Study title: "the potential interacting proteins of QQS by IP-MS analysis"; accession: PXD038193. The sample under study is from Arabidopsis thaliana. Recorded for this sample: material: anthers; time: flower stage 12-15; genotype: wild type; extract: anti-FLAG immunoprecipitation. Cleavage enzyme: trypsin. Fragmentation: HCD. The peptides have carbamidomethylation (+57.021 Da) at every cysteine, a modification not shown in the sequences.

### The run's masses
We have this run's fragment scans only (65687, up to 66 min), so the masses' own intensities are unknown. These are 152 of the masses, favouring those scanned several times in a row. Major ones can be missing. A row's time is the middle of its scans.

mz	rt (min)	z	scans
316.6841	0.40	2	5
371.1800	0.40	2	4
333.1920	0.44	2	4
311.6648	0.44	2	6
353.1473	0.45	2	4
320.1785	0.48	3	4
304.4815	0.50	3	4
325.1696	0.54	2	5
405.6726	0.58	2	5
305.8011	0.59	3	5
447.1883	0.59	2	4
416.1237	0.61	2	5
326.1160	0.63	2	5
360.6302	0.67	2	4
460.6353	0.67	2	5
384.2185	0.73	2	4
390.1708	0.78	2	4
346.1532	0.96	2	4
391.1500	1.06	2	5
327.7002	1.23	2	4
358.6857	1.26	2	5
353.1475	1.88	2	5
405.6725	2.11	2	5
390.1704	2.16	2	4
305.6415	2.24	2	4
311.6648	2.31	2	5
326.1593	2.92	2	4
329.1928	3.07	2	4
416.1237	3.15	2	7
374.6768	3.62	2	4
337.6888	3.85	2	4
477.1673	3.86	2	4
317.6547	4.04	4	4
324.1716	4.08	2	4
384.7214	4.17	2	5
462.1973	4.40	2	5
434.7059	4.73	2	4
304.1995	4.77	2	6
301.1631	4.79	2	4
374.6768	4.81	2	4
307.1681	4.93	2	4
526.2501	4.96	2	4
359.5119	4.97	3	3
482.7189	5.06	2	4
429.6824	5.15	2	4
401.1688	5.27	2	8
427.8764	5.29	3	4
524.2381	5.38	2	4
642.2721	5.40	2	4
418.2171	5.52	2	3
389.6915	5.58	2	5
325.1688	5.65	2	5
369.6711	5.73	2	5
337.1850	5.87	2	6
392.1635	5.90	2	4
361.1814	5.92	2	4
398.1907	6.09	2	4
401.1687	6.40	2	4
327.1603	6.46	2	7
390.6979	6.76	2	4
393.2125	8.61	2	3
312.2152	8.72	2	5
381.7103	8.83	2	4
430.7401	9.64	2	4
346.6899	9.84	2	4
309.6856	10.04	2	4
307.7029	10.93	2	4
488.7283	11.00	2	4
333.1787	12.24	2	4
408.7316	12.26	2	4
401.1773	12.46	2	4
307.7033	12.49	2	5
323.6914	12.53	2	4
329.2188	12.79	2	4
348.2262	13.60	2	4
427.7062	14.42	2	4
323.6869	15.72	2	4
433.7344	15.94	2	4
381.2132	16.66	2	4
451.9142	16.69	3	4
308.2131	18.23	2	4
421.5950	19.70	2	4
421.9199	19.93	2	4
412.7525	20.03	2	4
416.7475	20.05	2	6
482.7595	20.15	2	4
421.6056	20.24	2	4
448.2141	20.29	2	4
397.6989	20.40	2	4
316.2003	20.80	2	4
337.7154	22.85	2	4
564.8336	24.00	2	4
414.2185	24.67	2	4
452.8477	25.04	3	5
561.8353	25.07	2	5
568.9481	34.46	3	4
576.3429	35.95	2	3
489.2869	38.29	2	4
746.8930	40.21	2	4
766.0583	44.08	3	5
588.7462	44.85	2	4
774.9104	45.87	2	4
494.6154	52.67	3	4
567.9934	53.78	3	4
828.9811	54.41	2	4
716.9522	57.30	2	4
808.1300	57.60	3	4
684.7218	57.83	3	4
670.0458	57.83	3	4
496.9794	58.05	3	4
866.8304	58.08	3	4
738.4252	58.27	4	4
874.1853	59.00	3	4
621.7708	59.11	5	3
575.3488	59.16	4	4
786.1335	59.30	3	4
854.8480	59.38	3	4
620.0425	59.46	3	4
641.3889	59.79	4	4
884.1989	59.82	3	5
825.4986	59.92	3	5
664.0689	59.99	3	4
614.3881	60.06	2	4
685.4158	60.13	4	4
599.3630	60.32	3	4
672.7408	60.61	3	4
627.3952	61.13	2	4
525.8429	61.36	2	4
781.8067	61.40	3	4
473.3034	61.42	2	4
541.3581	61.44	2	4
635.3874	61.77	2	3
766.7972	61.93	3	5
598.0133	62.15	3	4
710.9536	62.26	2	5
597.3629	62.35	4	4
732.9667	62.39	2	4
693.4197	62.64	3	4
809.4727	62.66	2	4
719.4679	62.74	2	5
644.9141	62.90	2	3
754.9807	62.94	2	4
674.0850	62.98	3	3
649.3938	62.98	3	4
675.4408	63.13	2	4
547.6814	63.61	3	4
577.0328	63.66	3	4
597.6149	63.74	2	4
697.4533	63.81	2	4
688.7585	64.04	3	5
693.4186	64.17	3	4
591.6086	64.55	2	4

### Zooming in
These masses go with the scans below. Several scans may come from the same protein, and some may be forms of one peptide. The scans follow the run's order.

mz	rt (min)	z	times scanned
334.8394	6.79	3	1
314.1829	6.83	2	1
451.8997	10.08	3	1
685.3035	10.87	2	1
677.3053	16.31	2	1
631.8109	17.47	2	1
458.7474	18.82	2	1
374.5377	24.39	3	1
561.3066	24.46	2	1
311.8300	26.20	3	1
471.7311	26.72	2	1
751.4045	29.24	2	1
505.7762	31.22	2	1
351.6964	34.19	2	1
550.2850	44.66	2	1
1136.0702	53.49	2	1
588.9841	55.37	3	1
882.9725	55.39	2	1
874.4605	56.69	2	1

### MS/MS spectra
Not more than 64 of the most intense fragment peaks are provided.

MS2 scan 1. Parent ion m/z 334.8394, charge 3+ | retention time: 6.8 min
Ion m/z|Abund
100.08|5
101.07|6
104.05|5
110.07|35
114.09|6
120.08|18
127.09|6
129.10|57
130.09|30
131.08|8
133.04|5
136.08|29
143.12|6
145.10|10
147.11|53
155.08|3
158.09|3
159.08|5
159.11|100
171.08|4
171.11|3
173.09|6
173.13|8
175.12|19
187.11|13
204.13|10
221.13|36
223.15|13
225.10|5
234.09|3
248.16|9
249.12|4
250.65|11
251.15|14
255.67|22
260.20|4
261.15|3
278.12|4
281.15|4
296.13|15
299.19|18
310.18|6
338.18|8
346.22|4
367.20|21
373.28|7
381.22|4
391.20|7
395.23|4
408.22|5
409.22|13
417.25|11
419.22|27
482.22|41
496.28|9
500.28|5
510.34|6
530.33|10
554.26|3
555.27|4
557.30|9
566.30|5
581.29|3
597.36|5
Best match: unidentified

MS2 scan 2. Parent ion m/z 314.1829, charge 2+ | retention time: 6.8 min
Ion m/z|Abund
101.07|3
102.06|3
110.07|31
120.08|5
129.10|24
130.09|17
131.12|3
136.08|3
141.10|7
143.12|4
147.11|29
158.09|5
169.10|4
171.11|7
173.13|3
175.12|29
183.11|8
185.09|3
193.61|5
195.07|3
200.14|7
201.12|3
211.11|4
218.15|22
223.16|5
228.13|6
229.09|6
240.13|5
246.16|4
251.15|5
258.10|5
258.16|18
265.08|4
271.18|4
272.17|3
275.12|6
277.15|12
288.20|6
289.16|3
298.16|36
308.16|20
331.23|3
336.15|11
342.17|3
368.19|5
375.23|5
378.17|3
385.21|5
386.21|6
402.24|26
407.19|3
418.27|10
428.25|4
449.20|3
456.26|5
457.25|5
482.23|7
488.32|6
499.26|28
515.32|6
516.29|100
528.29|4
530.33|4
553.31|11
Best match: VAAPGGR
Confidence: fairly high
What each peak is:
| m/z | ion |
|---|---|
| 175.12 | y1 |
| 289.16 | y3 |
| 386.21 | y4 |
| 193.61 | y4++ |
| 457.25 | y5 |
| 528.29 | y6 |
| 171.11 | b2 |
| 158.09 | y1-NH3 |
| 143.12 | a2 |

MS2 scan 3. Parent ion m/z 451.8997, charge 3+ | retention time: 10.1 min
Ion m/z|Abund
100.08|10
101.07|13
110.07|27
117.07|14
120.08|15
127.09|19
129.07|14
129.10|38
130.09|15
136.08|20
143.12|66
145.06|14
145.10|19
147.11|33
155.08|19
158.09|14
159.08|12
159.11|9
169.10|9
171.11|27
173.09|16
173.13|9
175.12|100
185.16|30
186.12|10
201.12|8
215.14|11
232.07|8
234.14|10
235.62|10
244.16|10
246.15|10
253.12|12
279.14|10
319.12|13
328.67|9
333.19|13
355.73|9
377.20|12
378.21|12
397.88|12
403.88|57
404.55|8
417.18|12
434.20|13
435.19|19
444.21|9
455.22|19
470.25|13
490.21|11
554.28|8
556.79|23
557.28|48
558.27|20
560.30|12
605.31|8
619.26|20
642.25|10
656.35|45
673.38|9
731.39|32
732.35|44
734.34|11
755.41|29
Best match: SGPGSNVVVSHASR
Confidence: high
What each peak is:
| m/z | ion |
|---|---|
| 175.12 | y1 |
| 333.19 | y3 |
| 470.25 | y4 |
| 235.62 | y4++ |
| 557.28 | y5 |
| 279.14 | y5++ |
| 656.35 | y6 |
| 328.67 | y6++ |
| 755.41 | y7 |
| 378.21 | y7++ |
| 556.79 | y11++ |
| 605.31 | y12++ |
| 403.88 | y12+++ |
| 145.06 | b2 |
| 158.09 | y1-NH3 |
| 117.07 | a2 |
| 455.22 | int PGSNV |
| 110.07 | H immonium |

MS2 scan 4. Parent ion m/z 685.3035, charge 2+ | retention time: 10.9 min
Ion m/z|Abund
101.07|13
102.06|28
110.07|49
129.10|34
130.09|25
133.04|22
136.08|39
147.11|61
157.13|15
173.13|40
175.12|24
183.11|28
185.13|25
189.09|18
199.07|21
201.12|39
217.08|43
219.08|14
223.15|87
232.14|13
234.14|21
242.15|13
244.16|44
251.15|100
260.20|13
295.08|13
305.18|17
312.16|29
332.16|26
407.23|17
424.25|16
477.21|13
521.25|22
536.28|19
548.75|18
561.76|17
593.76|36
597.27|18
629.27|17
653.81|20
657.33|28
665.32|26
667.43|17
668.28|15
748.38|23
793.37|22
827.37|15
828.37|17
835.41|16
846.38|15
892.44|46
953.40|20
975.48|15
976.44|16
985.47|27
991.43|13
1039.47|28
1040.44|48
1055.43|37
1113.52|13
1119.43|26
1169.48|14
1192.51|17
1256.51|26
Best match: ISESCQEEM(+15.99)IK
Confidence: high
What each peak is:
| m/z | ion |
|---|---|
| 147.11 | y1 |
| 260.20 | y2 |
| 407.23 | y3 |
| 536.28 | y4 |
| 665.32 | y5 |
| 793.37 | y6 |
| 953.40 | y7 |
| 477.21 | y7++ |
| 1040.44 | y8 |
| 1169.48 | y9 |
| 1256.51 | y10 |
| 201.12 | b2 |
| 129.10 | y1-H2O |
| 130.09 | y1-NH3 |
| 976.44 | y8-CH4SO |
| 1192.51 | y10-CH4SO |
| 183.11 | b2-H2O |
| 312.16 | b3-H2O |
| 173.13 | a2 |
| 101.07 | Q immonium |
| 102.06 | E immonium |
| 133.04 | C(cam) immonium |

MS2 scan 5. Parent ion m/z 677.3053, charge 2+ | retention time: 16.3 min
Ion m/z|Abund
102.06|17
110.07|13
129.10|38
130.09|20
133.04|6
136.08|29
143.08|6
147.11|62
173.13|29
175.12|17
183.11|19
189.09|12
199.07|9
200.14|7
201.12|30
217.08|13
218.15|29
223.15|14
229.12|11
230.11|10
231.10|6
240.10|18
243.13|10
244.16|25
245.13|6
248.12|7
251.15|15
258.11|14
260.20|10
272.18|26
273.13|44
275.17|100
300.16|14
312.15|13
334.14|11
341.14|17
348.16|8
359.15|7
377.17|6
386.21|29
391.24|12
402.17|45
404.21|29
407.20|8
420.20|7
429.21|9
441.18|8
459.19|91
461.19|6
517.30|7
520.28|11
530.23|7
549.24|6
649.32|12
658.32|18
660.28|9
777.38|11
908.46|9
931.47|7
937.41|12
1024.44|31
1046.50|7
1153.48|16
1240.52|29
Relative to scan 4, this peptide measures about 16.00 Da lighter. Shared peaks include that scan's b2, y1 and y2. Moved by the same mass: scan 4's y3 to 391.24, y4 to 520.28, y5 to 649.32, y6 to 777.38, y7 to 937.41.
Best match: ISESCQEEMIK
Confidence: high
What each peak is:
| m/z | ion |
|---|---|
| 147.11 | y1 |
| 260.20 | y2 |
| 391.24 | y3 |
| 520.28 | y4 |
| 649.32 | y5 |
| 777.38 | y6 |
| 937.41 | y7 |
| 1024.44 | y8 |
| 1153.48 | y9 |
| 1240.52 | y10 |
| 201.12 | b2 |
| 129.10 | y1-H2O |
| 130.09 | y1-NH3 |
| 183.11 | b2-H2O |
| 312.15 | b3-H2O |
| 173.13 | a2 |
| 102.06 | E immonium |
| 133.04 | C(cam) immonium |

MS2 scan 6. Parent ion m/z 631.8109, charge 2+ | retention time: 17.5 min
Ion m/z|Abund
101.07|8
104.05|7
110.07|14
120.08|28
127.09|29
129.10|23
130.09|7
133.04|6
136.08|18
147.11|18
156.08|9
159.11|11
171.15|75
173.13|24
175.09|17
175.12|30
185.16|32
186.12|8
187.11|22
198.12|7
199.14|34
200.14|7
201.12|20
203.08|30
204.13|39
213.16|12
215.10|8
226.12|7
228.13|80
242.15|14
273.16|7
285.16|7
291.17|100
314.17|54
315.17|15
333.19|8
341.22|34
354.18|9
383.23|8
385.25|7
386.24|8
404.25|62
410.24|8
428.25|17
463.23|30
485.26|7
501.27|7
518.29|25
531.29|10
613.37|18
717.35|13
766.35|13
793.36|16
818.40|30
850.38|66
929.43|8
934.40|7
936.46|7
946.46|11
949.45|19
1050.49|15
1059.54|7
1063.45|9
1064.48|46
Best match: VVDVGCGIGGSSR
Confidence: high
What each peak is:
| m/z | ion |
|---|---|
| 175.12 | y1 |
| 463.23 | y5 |
| 793.36 | y8 |
| 850.38 | y9 |
| 949.45 | y10 |
| 1064.48 | y11 |
| 199.14 | b2 |
| 314.17 | b3 |
| 171.15 | a2 |
| 228.13 | int GIG |
| 285.16 | int GIGG |
| 133.04 | C(cam) immonium |

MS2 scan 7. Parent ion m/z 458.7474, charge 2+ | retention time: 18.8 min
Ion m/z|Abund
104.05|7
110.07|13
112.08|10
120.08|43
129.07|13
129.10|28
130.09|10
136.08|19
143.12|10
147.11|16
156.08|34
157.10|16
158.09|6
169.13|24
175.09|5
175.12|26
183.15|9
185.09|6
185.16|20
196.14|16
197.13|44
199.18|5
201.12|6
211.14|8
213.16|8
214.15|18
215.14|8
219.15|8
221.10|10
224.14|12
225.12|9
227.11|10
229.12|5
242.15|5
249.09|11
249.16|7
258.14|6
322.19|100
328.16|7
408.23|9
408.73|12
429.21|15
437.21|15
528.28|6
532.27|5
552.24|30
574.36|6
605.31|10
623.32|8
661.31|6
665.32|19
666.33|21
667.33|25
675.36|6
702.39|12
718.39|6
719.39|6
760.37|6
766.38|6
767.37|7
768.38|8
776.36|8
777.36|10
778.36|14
Best match: QIFVTTAH
Confidence: fairly high
What each peak is:
| m/z | ion |
|---|---|
| 156.08 | y1 |
| 227.11 | y2 |
| 328.16 | y3 |
| 429.21 | y4 |
| 528.28 | y5 |
| 242.15 | b2 |
| 224.14 | b2-H2O |
| 225.12 | b2-NH3 |
| 214.15 | a2 |
| 110.07 | H immonium |
| 120.08 | F immonium |

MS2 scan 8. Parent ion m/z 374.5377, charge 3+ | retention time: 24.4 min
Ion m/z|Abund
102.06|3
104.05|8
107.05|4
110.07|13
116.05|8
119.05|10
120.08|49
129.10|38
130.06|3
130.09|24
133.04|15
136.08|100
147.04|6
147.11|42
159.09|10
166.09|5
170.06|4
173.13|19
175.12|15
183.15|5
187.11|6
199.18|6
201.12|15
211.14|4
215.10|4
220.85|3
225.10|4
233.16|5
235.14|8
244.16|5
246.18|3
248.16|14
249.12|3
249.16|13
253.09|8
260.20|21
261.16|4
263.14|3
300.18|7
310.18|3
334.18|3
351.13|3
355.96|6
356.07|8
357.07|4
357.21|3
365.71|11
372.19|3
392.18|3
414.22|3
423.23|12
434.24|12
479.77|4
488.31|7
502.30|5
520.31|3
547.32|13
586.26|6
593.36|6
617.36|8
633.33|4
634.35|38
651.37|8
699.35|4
Best match: YIDHSFVLK
Confidence: high
What each peak is:
| m/z | ion |
|---|---|
| 147.11 | y1 |
| 260.20 | y2 |
| 593.36 | y5 |
| 365.71 | y6++ |
| 423.23 | y7++ |
| 479.77 | y8++ |
| 392.18 | b3 |
| 129.10 | y1-H2O |
| 130.09 | y1-NH3 |
| 414.22 | y7-H2O++ |
| 249.16 | a2 |
| 225.10 | int HS |
| 253.09 | int DH |
| 334.18 | int SFV |
| 110.07 | H immonium |
| 120.08 | F immonium |
| 136.08 | Y immonium |

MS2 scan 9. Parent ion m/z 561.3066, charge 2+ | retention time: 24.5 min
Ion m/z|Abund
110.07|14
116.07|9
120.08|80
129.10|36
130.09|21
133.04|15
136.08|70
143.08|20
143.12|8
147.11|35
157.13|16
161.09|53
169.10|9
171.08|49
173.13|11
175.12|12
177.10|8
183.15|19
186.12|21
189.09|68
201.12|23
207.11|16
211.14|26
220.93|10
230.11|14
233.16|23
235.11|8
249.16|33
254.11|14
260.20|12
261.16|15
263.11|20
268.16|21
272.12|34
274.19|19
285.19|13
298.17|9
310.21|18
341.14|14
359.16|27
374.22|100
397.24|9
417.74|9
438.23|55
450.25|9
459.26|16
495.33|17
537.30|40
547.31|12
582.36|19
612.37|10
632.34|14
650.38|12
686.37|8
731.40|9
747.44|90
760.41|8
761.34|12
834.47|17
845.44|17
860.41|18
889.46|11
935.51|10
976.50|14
Best match: YIDHSFVLK
Confidence: fairly high
What each peak is:
| m/z | ion |
|---|---|
| 147.11 | y1 |
| 260.20 | y2 |
| 845.44 | y7 |
| 129.10 | y1-H2O |
| 130.09 | y1-NH3 |
| 249.16 | a2 |
| 110.07 | H immonium |
| 120.08 | F immonium |
| 136.08 | Y immonium |

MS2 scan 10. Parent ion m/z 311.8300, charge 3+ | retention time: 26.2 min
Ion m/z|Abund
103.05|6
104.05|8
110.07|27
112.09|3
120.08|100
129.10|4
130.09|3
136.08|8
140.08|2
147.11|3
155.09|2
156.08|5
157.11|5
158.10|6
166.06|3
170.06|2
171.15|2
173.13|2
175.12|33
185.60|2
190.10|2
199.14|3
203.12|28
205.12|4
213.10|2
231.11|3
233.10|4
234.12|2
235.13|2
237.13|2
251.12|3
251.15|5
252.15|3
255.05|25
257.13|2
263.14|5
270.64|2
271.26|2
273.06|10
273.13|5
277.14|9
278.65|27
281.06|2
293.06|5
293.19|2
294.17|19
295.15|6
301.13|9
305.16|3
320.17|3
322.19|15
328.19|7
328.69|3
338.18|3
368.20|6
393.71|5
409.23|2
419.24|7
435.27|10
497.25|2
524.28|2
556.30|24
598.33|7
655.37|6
Best match: FMVHRPF
Confidence: high
What each peak is:
| m/z | ion |
|---|---|
| 263.14 | y2 |
| 419.24 | y3 |
| 556.30 | y4 |
| 278.65 | y4++ |
| 655.37 | y5 |
| 393.71 | y6++ |
| 251.12 | a2 |
| 203.12 | int MV-CO |
| 231.11 | int MV |
| 237.13 | int VH |
| 294.17 | int HR |
| 104.05 | M immonium |
| 110.07 | H immonium |
| 112.09 | R-NH3 immonium |
| 120.08 | F immonium |

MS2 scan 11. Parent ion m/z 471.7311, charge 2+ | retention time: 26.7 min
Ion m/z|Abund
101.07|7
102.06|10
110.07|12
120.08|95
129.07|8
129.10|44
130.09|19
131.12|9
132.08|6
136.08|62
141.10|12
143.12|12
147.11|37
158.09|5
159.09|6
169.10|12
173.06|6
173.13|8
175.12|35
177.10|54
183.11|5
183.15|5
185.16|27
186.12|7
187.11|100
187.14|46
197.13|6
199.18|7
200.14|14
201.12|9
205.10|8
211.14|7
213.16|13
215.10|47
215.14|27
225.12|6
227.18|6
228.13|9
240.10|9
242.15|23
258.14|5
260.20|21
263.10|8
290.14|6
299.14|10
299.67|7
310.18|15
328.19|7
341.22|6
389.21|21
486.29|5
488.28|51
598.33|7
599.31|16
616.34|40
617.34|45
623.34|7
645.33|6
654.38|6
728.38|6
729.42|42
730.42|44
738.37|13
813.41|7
Best match: GFDALEYK
Confidence: fairly high
What each peak is:
| m/z | ion |
|---|---|
| 147.11 | y1 |
| 310.18 | y2 |
| 623.34 | y5 |
| 738.37 | y6 |
| 205.10 | b2 |
| 129.10 | y1-H2O |
| 130.09 | y1-NH3 |
| 177.10 | a2 |
| 102.06 | E immonium |
| 120.08 | F immonium |
| 136.08 | Y immonium |

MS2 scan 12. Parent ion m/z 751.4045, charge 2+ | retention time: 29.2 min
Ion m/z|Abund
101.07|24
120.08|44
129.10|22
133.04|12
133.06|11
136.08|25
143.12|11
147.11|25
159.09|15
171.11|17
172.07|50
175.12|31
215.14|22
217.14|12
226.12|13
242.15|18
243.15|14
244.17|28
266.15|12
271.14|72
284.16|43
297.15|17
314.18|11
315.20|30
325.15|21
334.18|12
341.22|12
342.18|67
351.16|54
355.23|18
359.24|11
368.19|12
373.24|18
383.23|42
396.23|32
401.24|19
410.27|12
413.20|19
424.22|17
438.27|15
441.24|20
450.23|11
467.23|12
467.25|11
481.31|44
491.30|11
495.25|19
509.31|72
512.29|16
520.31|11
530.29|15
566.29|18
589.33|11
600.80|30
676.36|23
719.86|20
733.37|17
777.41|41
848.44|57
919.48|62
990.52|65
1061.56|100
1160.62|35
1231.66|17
Best match: GNVAVAAAATSTEALR
Confidence: high
What each peak is:
| m/z | ion |
|---|---|
| 175.12 | y1 |
| 359.24 | y3 |
| 589.33 | y5 |
| 676.36 | y6 |
| 777.41 | y7 |
| 848.44 | y8 |
| 919.48 | y9 |
| 990.52 | y10 |
| 1061.56 | y11 |
| 1160.62 | y12 |
| 1231.66 | y13 |
| 172.07 | b2 |
| 271.14 | b3 |
| 342.18 | b4 |
| 441.24 | b5 |
| 512.29 | b6 |
| 325.15 | b4-NH3 |
| 424.22 | b5-NH3 |
| 495.25 | b6-NH3 |
| 566.29 | b7-NH3 |
| 243.15 | a3 |
| 314.18 | a4 |
| 143.12 | int VA-CO |
| 171.11 | int VA |
| 242.15 | int AVA |
| 341.22 | int VAVA |

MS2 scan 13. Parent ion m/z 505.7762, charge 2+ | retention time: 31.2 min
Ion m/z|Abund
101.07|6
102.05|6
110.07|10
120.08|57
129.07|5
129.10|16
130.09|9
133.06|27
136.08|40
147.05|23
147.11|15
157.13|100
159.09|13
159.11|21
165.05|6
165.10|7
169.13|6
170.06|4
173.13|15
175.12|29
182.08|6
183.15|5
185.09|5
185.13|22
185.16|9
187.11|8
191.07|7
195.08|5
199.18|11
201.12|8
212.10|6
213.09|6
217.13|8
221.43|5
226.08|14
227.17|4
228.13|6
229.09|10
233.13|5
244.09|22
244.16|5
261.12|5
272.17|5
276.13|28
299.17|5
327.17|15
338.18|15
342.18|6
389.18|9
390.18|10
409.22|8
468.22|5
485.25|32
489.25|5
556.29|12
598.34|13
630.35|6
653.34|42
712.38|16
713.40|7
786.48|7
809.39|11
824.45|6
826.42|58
Best match: AINNIFYR
Confidence: high
What each peak is:
| m/z | ion |
|---|---|
| 175.12 | y1 |
| 338.18 | y2 |
| 485.25 | y3 |
| 598.34 | y4 |
| 712.38 | y5 |
| 826.42 | y6 |
| 185.13 | b2 |
| 299.17 | b3 |
| 468.22 | y3-NH3 |
| 809.39 | y6-NH3 |
| 157.13 | a2 |
| 228.13 | int IN |
| 229.09 | int NN |
| 342.18 | int INN |
| 120.08 | F immonium |
| 136.08 | Y immonium |

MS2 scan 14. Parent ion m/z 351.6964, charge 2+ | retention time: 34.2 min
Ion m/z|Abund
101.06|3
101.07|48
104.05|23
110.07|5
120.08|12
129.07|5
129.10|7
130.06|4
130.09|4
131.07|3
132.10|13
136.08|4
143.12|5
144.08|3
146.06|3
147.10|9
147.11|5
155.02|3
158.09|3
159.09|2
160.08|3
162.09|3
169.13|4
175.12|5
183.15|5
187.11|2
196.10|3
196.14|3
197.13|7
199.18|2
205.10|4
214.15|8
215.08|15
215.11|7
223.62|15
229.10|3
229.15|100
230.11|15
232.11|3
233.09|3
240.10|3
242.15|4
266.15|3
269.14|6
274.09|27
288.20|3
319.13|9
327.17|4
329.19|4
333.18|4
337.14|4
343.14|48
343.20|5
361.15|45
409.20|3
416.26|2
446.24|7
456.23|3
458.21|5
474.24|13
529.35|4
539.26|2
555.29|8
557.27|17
Best match: GALTMPL
Confidence: fairly high
What each peak is:
| m/z | ion |
|---|---|
| 132.10 | y1 |
| 229.15 | y2 |
| 129.07 | b2 |
| 242.15 | b3 |
| 343.20 | b4 |
| 474.24 | b5 |
| 456.23 | b5-H2O |
| 101.07 | a2 |
| 214.15 | a3 |
| 446.24 | a5 |
| 104.05 | M immonium |

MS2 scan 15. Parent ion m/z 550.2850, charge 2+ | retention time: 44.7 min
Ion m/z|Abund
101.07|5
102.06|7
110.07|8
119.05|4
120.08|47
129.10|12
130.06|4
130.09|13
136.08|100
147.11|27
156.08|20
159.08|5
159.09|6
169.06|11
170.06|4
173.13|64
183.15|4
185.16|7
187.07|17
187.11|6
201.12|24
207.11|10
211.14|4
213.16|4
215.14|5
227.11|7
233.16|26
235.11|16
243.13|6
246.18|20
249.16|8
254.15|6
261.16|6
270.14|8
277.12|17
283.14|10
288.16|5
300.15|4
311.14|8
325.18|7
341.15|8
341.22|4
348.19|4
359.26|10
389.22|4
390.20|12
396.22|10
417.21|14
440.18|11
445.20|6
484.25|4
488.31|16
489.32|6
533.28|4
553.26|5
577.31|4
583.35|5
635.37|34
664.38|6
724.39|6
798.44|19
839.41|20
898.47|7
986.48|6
Best match: LFDFTDTIK
Confidence: fairly high
What each peak is:
| m/z | ion |
|---|---|
| 147.11 | y1 |
| 577.31 | y5 |
| 724.39 | y6 |
| 839.41 | y7 |
| 986.48 | y8 |
| 261.16 | b2 |
| 129.10 | y1-H2O |
| 130.09 | y1-NH3 |
| 233.16 | a2 |
| 348.19 | a3 |
| 120.08 | F immonium |

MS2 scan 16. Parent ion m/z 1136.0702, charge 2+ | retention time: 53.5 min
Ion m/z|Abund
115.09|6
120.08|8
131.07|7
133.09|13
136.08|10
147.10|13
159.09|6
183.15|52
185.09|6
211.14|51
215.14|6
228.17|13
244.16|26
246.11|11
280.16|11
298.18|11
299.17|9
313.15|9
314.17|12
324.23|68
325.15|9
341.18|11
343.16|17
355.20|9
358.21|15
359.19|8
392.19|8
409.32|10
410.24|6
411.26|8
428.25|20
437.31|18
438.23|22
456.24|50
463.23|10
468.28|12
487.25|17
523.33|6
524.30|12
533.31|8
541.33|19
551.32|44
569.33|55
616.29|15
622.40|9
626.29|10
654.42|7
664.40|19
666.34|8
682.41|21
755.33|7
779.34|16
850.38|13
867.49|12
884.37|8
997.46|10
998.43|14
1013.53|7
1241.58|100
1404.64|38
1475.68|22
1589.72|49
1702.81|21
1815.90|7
Best match: TGSPILINAYPFFAYEENPK
Confidence: high
What each peak is:
| m/z | ion |
|---|---|
| 244.16 | y2 |
| 358.21 | y3 |
| 487.25 | y4 |
| 616.29 | y5 |
| 997.46 | y8 |
| 1241.58 | y10 |
| 1404.64 | y11 |
| 1475.68 | y12 |
| 1589.72 | y13 |
| 1702.81 | y14 |
| 1815.90 | y15 |
| 246.11 | b3 |
| 343.16 | b4 |
| 456.24 | b5 |
| 569.33 | b6 |
| 682.41 | b7 |
| 867.49 | b9 |
| 341.18 | y3-NH3 |
| 325.15 | b4-H2O |
| 438.23 | b5-H2O |
| 551.32 | b6-H2O |
| 664.40 | b7-H2O |
| 428.25 | a5 |
| 541.33 | a6 |
| 654.42 | a7 |
| 183.15 | int PI-CO |
| 185.09 | int SP |
| 211.14 | int PI |
| 280.16 | int SPI-H2O |
| 298.18 | int SPI |
| 299.17 | int INA |
| 324.23 | int PIL |
| 355.20 | int GSPI |
| 392.19 | int PFF |
| 411.26 | int SPIL |
| 437.31 | int PILI |
| 463.23 | int PFFA |
| 626.29 | int PFFAY |
| 120.08 | F immonium |
| 136.08 | Y immonium |

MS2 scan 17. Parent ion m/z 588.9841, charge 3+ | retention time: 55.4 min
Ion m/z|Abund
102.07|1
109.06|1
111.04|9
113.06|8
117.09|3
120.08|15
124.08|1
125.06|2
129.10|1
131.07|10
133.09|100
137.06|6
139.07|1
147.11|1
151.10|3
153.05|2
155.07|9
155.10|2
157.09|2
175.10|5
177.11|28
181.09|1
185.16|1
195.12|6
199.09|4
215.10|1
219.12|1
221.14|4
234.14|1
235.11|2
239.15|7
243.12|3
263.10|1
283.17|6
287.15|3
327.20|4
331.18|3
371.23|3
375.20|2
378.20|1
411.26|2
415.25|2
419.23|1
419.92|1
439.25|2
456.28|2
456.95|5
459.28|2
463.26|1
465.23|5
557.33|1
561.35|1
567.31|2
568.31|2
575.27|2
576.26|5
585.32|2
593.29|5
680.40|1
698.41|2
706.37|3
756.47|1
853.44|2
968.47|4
Best match: QTLLELVDFIQSGSSK
Confidence: high
What each peak is:
| m/z | ion |
|---|---|
| 147.11 | y1 |
| 234.14 | y2 |
| 378.20 | y4 |
| 465.23 | y5 |
| 593.29 | y6 |
| 706.37 | y7 |
| 853.44 | y8 |
| 968.47 | y9 |
| 456.28 | b4 |
| 585.32 | b5 |
| 698.41 | b6 |
| 129.10 | y1-H2O |
| 109.06 | y2-NH3++ |
| 575.27 | y6-H2O |
| 576.26 | y6-NH3 |
| 439.25 | b4-NH3 |
| 567.31 | b5-H2O |
| 568.31 | b5-NH3 |
| 680.40 | b6-H2O |
| 120.08 | F immonium |

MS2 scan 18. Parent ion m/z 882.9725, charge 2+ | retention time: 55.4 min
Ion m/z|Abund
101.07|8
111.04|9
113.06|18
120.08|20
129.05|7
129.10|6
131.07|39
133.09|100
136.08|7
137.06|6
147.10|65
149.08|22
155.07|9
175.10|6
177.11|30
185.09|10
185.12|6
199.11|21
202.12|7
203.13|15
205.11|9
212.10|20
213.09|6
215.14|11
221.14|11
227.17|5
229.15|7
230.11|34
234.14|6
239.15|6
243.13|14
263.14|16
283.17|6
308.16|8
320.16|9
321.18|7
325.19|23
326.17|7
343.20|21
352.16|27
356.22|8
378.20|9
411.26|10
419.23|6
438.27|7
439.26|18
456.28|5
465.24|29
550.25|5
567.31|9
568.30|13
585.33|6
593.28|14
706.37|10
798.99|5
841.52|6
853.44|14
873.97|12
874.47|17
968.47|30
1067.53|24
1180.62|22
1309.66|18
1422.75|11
Same neutral mass as scan 17, at another charge and at about the same time. The peaks in common include that scan's b4, b5, y2, y4, y7, y8 and y9.
Best match: QTLLELVDFIQSGSSK
Confidence: high
What each peak is:
| m/z | ion |
|---|---|
| 234.14 | y2 |
| 321.18 | y3 |
| 378.20 | y4 |
| 706.37 | y7 |
| 853.44 | y8 |
| 968.47 | y9 |
| 1067.53 | y10 |
| 1180.62 | y11 |
| 1309.66 | y12 |
| 1422.75 | y13 |
| 230.11 | b2 |
| 343.20 | b3 |
| 456.28 | b4 |
| 585.33 | b5 |
| 129.10 | y1-H2O |
| 212.10 | b2-H2O |
| 213.09 | b2-NH3 |
| 325.19 | b3-H2O |
| 326.17 | b3-NH3 |
| 438.27 | b4-H2O |
| 439.26 | b4-NH3 |
| 567.31 | b5-H2O |
| 568.30 | b5-NH3 |
| 101.07 | a1 |
| 202.12 | a2 |
| 873.97 | precursor-H2O++ |
| 215.14 | int TL |
| 227.17 | int LL |
| 243.13 | int LE |
| 356.22 | int LLE |
| 120.08 | F immonium |
| 874.47 | precursor-H2O++ 13C |

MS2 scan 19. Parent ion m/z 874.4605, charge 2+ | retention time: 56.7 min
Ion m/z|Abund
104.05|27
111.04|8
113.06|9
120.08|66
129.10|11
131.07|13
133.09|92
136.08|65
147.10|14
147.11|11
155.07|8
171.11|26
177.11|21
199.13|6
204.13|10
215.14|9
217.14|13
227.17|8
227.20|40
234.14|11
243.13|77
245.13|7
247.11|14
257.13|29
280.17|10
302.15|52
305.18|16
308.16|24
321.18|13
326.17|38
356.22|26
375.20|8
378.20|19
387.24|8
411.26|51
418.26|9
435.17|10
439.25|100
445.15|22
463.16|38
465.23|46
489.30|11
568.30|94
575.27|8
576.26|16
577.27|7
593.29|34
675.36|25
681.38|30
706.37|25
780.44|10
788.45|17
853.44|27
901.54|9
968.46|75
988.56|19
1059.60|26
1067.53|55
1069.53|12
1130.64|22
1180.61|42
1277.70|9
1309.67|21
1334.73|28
Against scan 18, the neutral mass is about 17.02 Da lighter. Shared peaks include that scan's y3, y4, y7, y8, y9, y10, y11 and y12. Shifted by that mass: scan 18's b3 to 326.17, b4 to 439.25, b5 to 568.30.
Best match: (-17.03)-QTLLELVDFIQSGSSK
Confidence: high
What each peak is:
| m/z | ion |
|---|---|
| 147.11 | y1 |
| 234.14 | y2 |
| 321.18 | y3 |
| 378.20 | y4 |
| 465.23 | y5 |
| 593.29 | y6 |
| 706.37 | y7 |
| 853.44 | y8 |
| 968.46 | y9 |
| 1067.53 | y10 |
| 1180.61 | y11 |
| 1309.67 | y12 |
| 326.17 | b3 |
| 439.25 | b4 |
| 568.30 | b5 |
| 681.38 | b6 |
| 780.44 | b7 |
| 129.10 | y1-H2O |
| 575.27 | y6-H2O |
| 576.26 | y6-NH3 |
| 308.16 | b3-H2O |
| 411.26 | a4 |
| 215.14 | int TL |
| 227.17 | int LL |
| 243.13 | int LE |
| 356.22 | int LLE |
| 120.08 | F immonium |

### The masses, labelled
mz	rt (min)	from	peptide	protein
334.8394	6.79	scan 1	unknown	-
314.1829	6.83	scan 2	VAAPGGR	VTE4
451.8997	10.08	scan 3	SGPGSNVVVSHASR	B'BETA
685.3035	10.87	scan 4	ISESCQEEM(+15.99)IK	B'BETA
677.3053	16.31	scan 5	ISESCQEEMIK	B'BETA
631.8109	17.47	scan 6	VVDVGCGIGGSSR	VTE4
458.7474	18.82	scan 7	QIFVTTAH	At5g42100
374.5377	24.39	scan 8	YIDHSFVLK	B'BETA (or a close relative)
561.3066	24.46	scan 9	YIDHSFVLK	B'BETA (or a close relative)
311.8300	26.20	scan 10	FMVHRPF	B'BETA (or a close relative)
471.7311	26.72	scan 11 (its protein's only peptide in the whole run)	GFDALEYK	At1g10490 (or a close relative) (rests on one peptide)
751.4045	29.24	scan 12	GNVAVAAAATSTEALR	VTE4
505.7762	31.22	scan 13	AINNIFYR	B'BETA (or a close relative)
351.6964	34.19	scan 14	GALTMPL	VTE4
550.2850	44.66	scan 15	LFDFTDTIK	B'BETA
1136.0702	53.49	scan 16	TGSPILINAYPFFAYEENPK	At5g42100
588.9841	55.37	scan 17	QTLLELVDFIQSGSSK	B'BETA
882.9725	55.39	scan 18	QTLLELVDFIQSGSSK	B'BETA
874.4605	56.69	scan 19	(-17.03)-QTLLELVDFIQSGSSK	B'BETA

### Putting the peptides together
- Scans 2, 6, 12 and 14: 4 peptides of Tocopherol O-methyltransferase, chloroplastic (VTE4, Q9ZSK1). These scans cover residues 46-61, 130-142, 220-226 and 321-327 of its 348 residues.
- Scans 3, 4, 5, 8, 9, 10, 13, 15, 17, 18 and 19: 7 peptides of Serine/threonine protein phosphatase 2A 57 kDa regulatory subunit B' beta isoform (B'BETA, O04376). These scans cover residues 33-46, 97-105, 115-141, 204-212, 239-245 and 249-256 of its 499 residues. 3 of the peptides could also come from a close relative.
- Scans 7 and 16: 2 peptides of Glucan endo-1,3-beta-glucosidase 10 (At5g42100, Q9FHX5). These scans cover residues 151-158 and 192-211 of its 425 residues.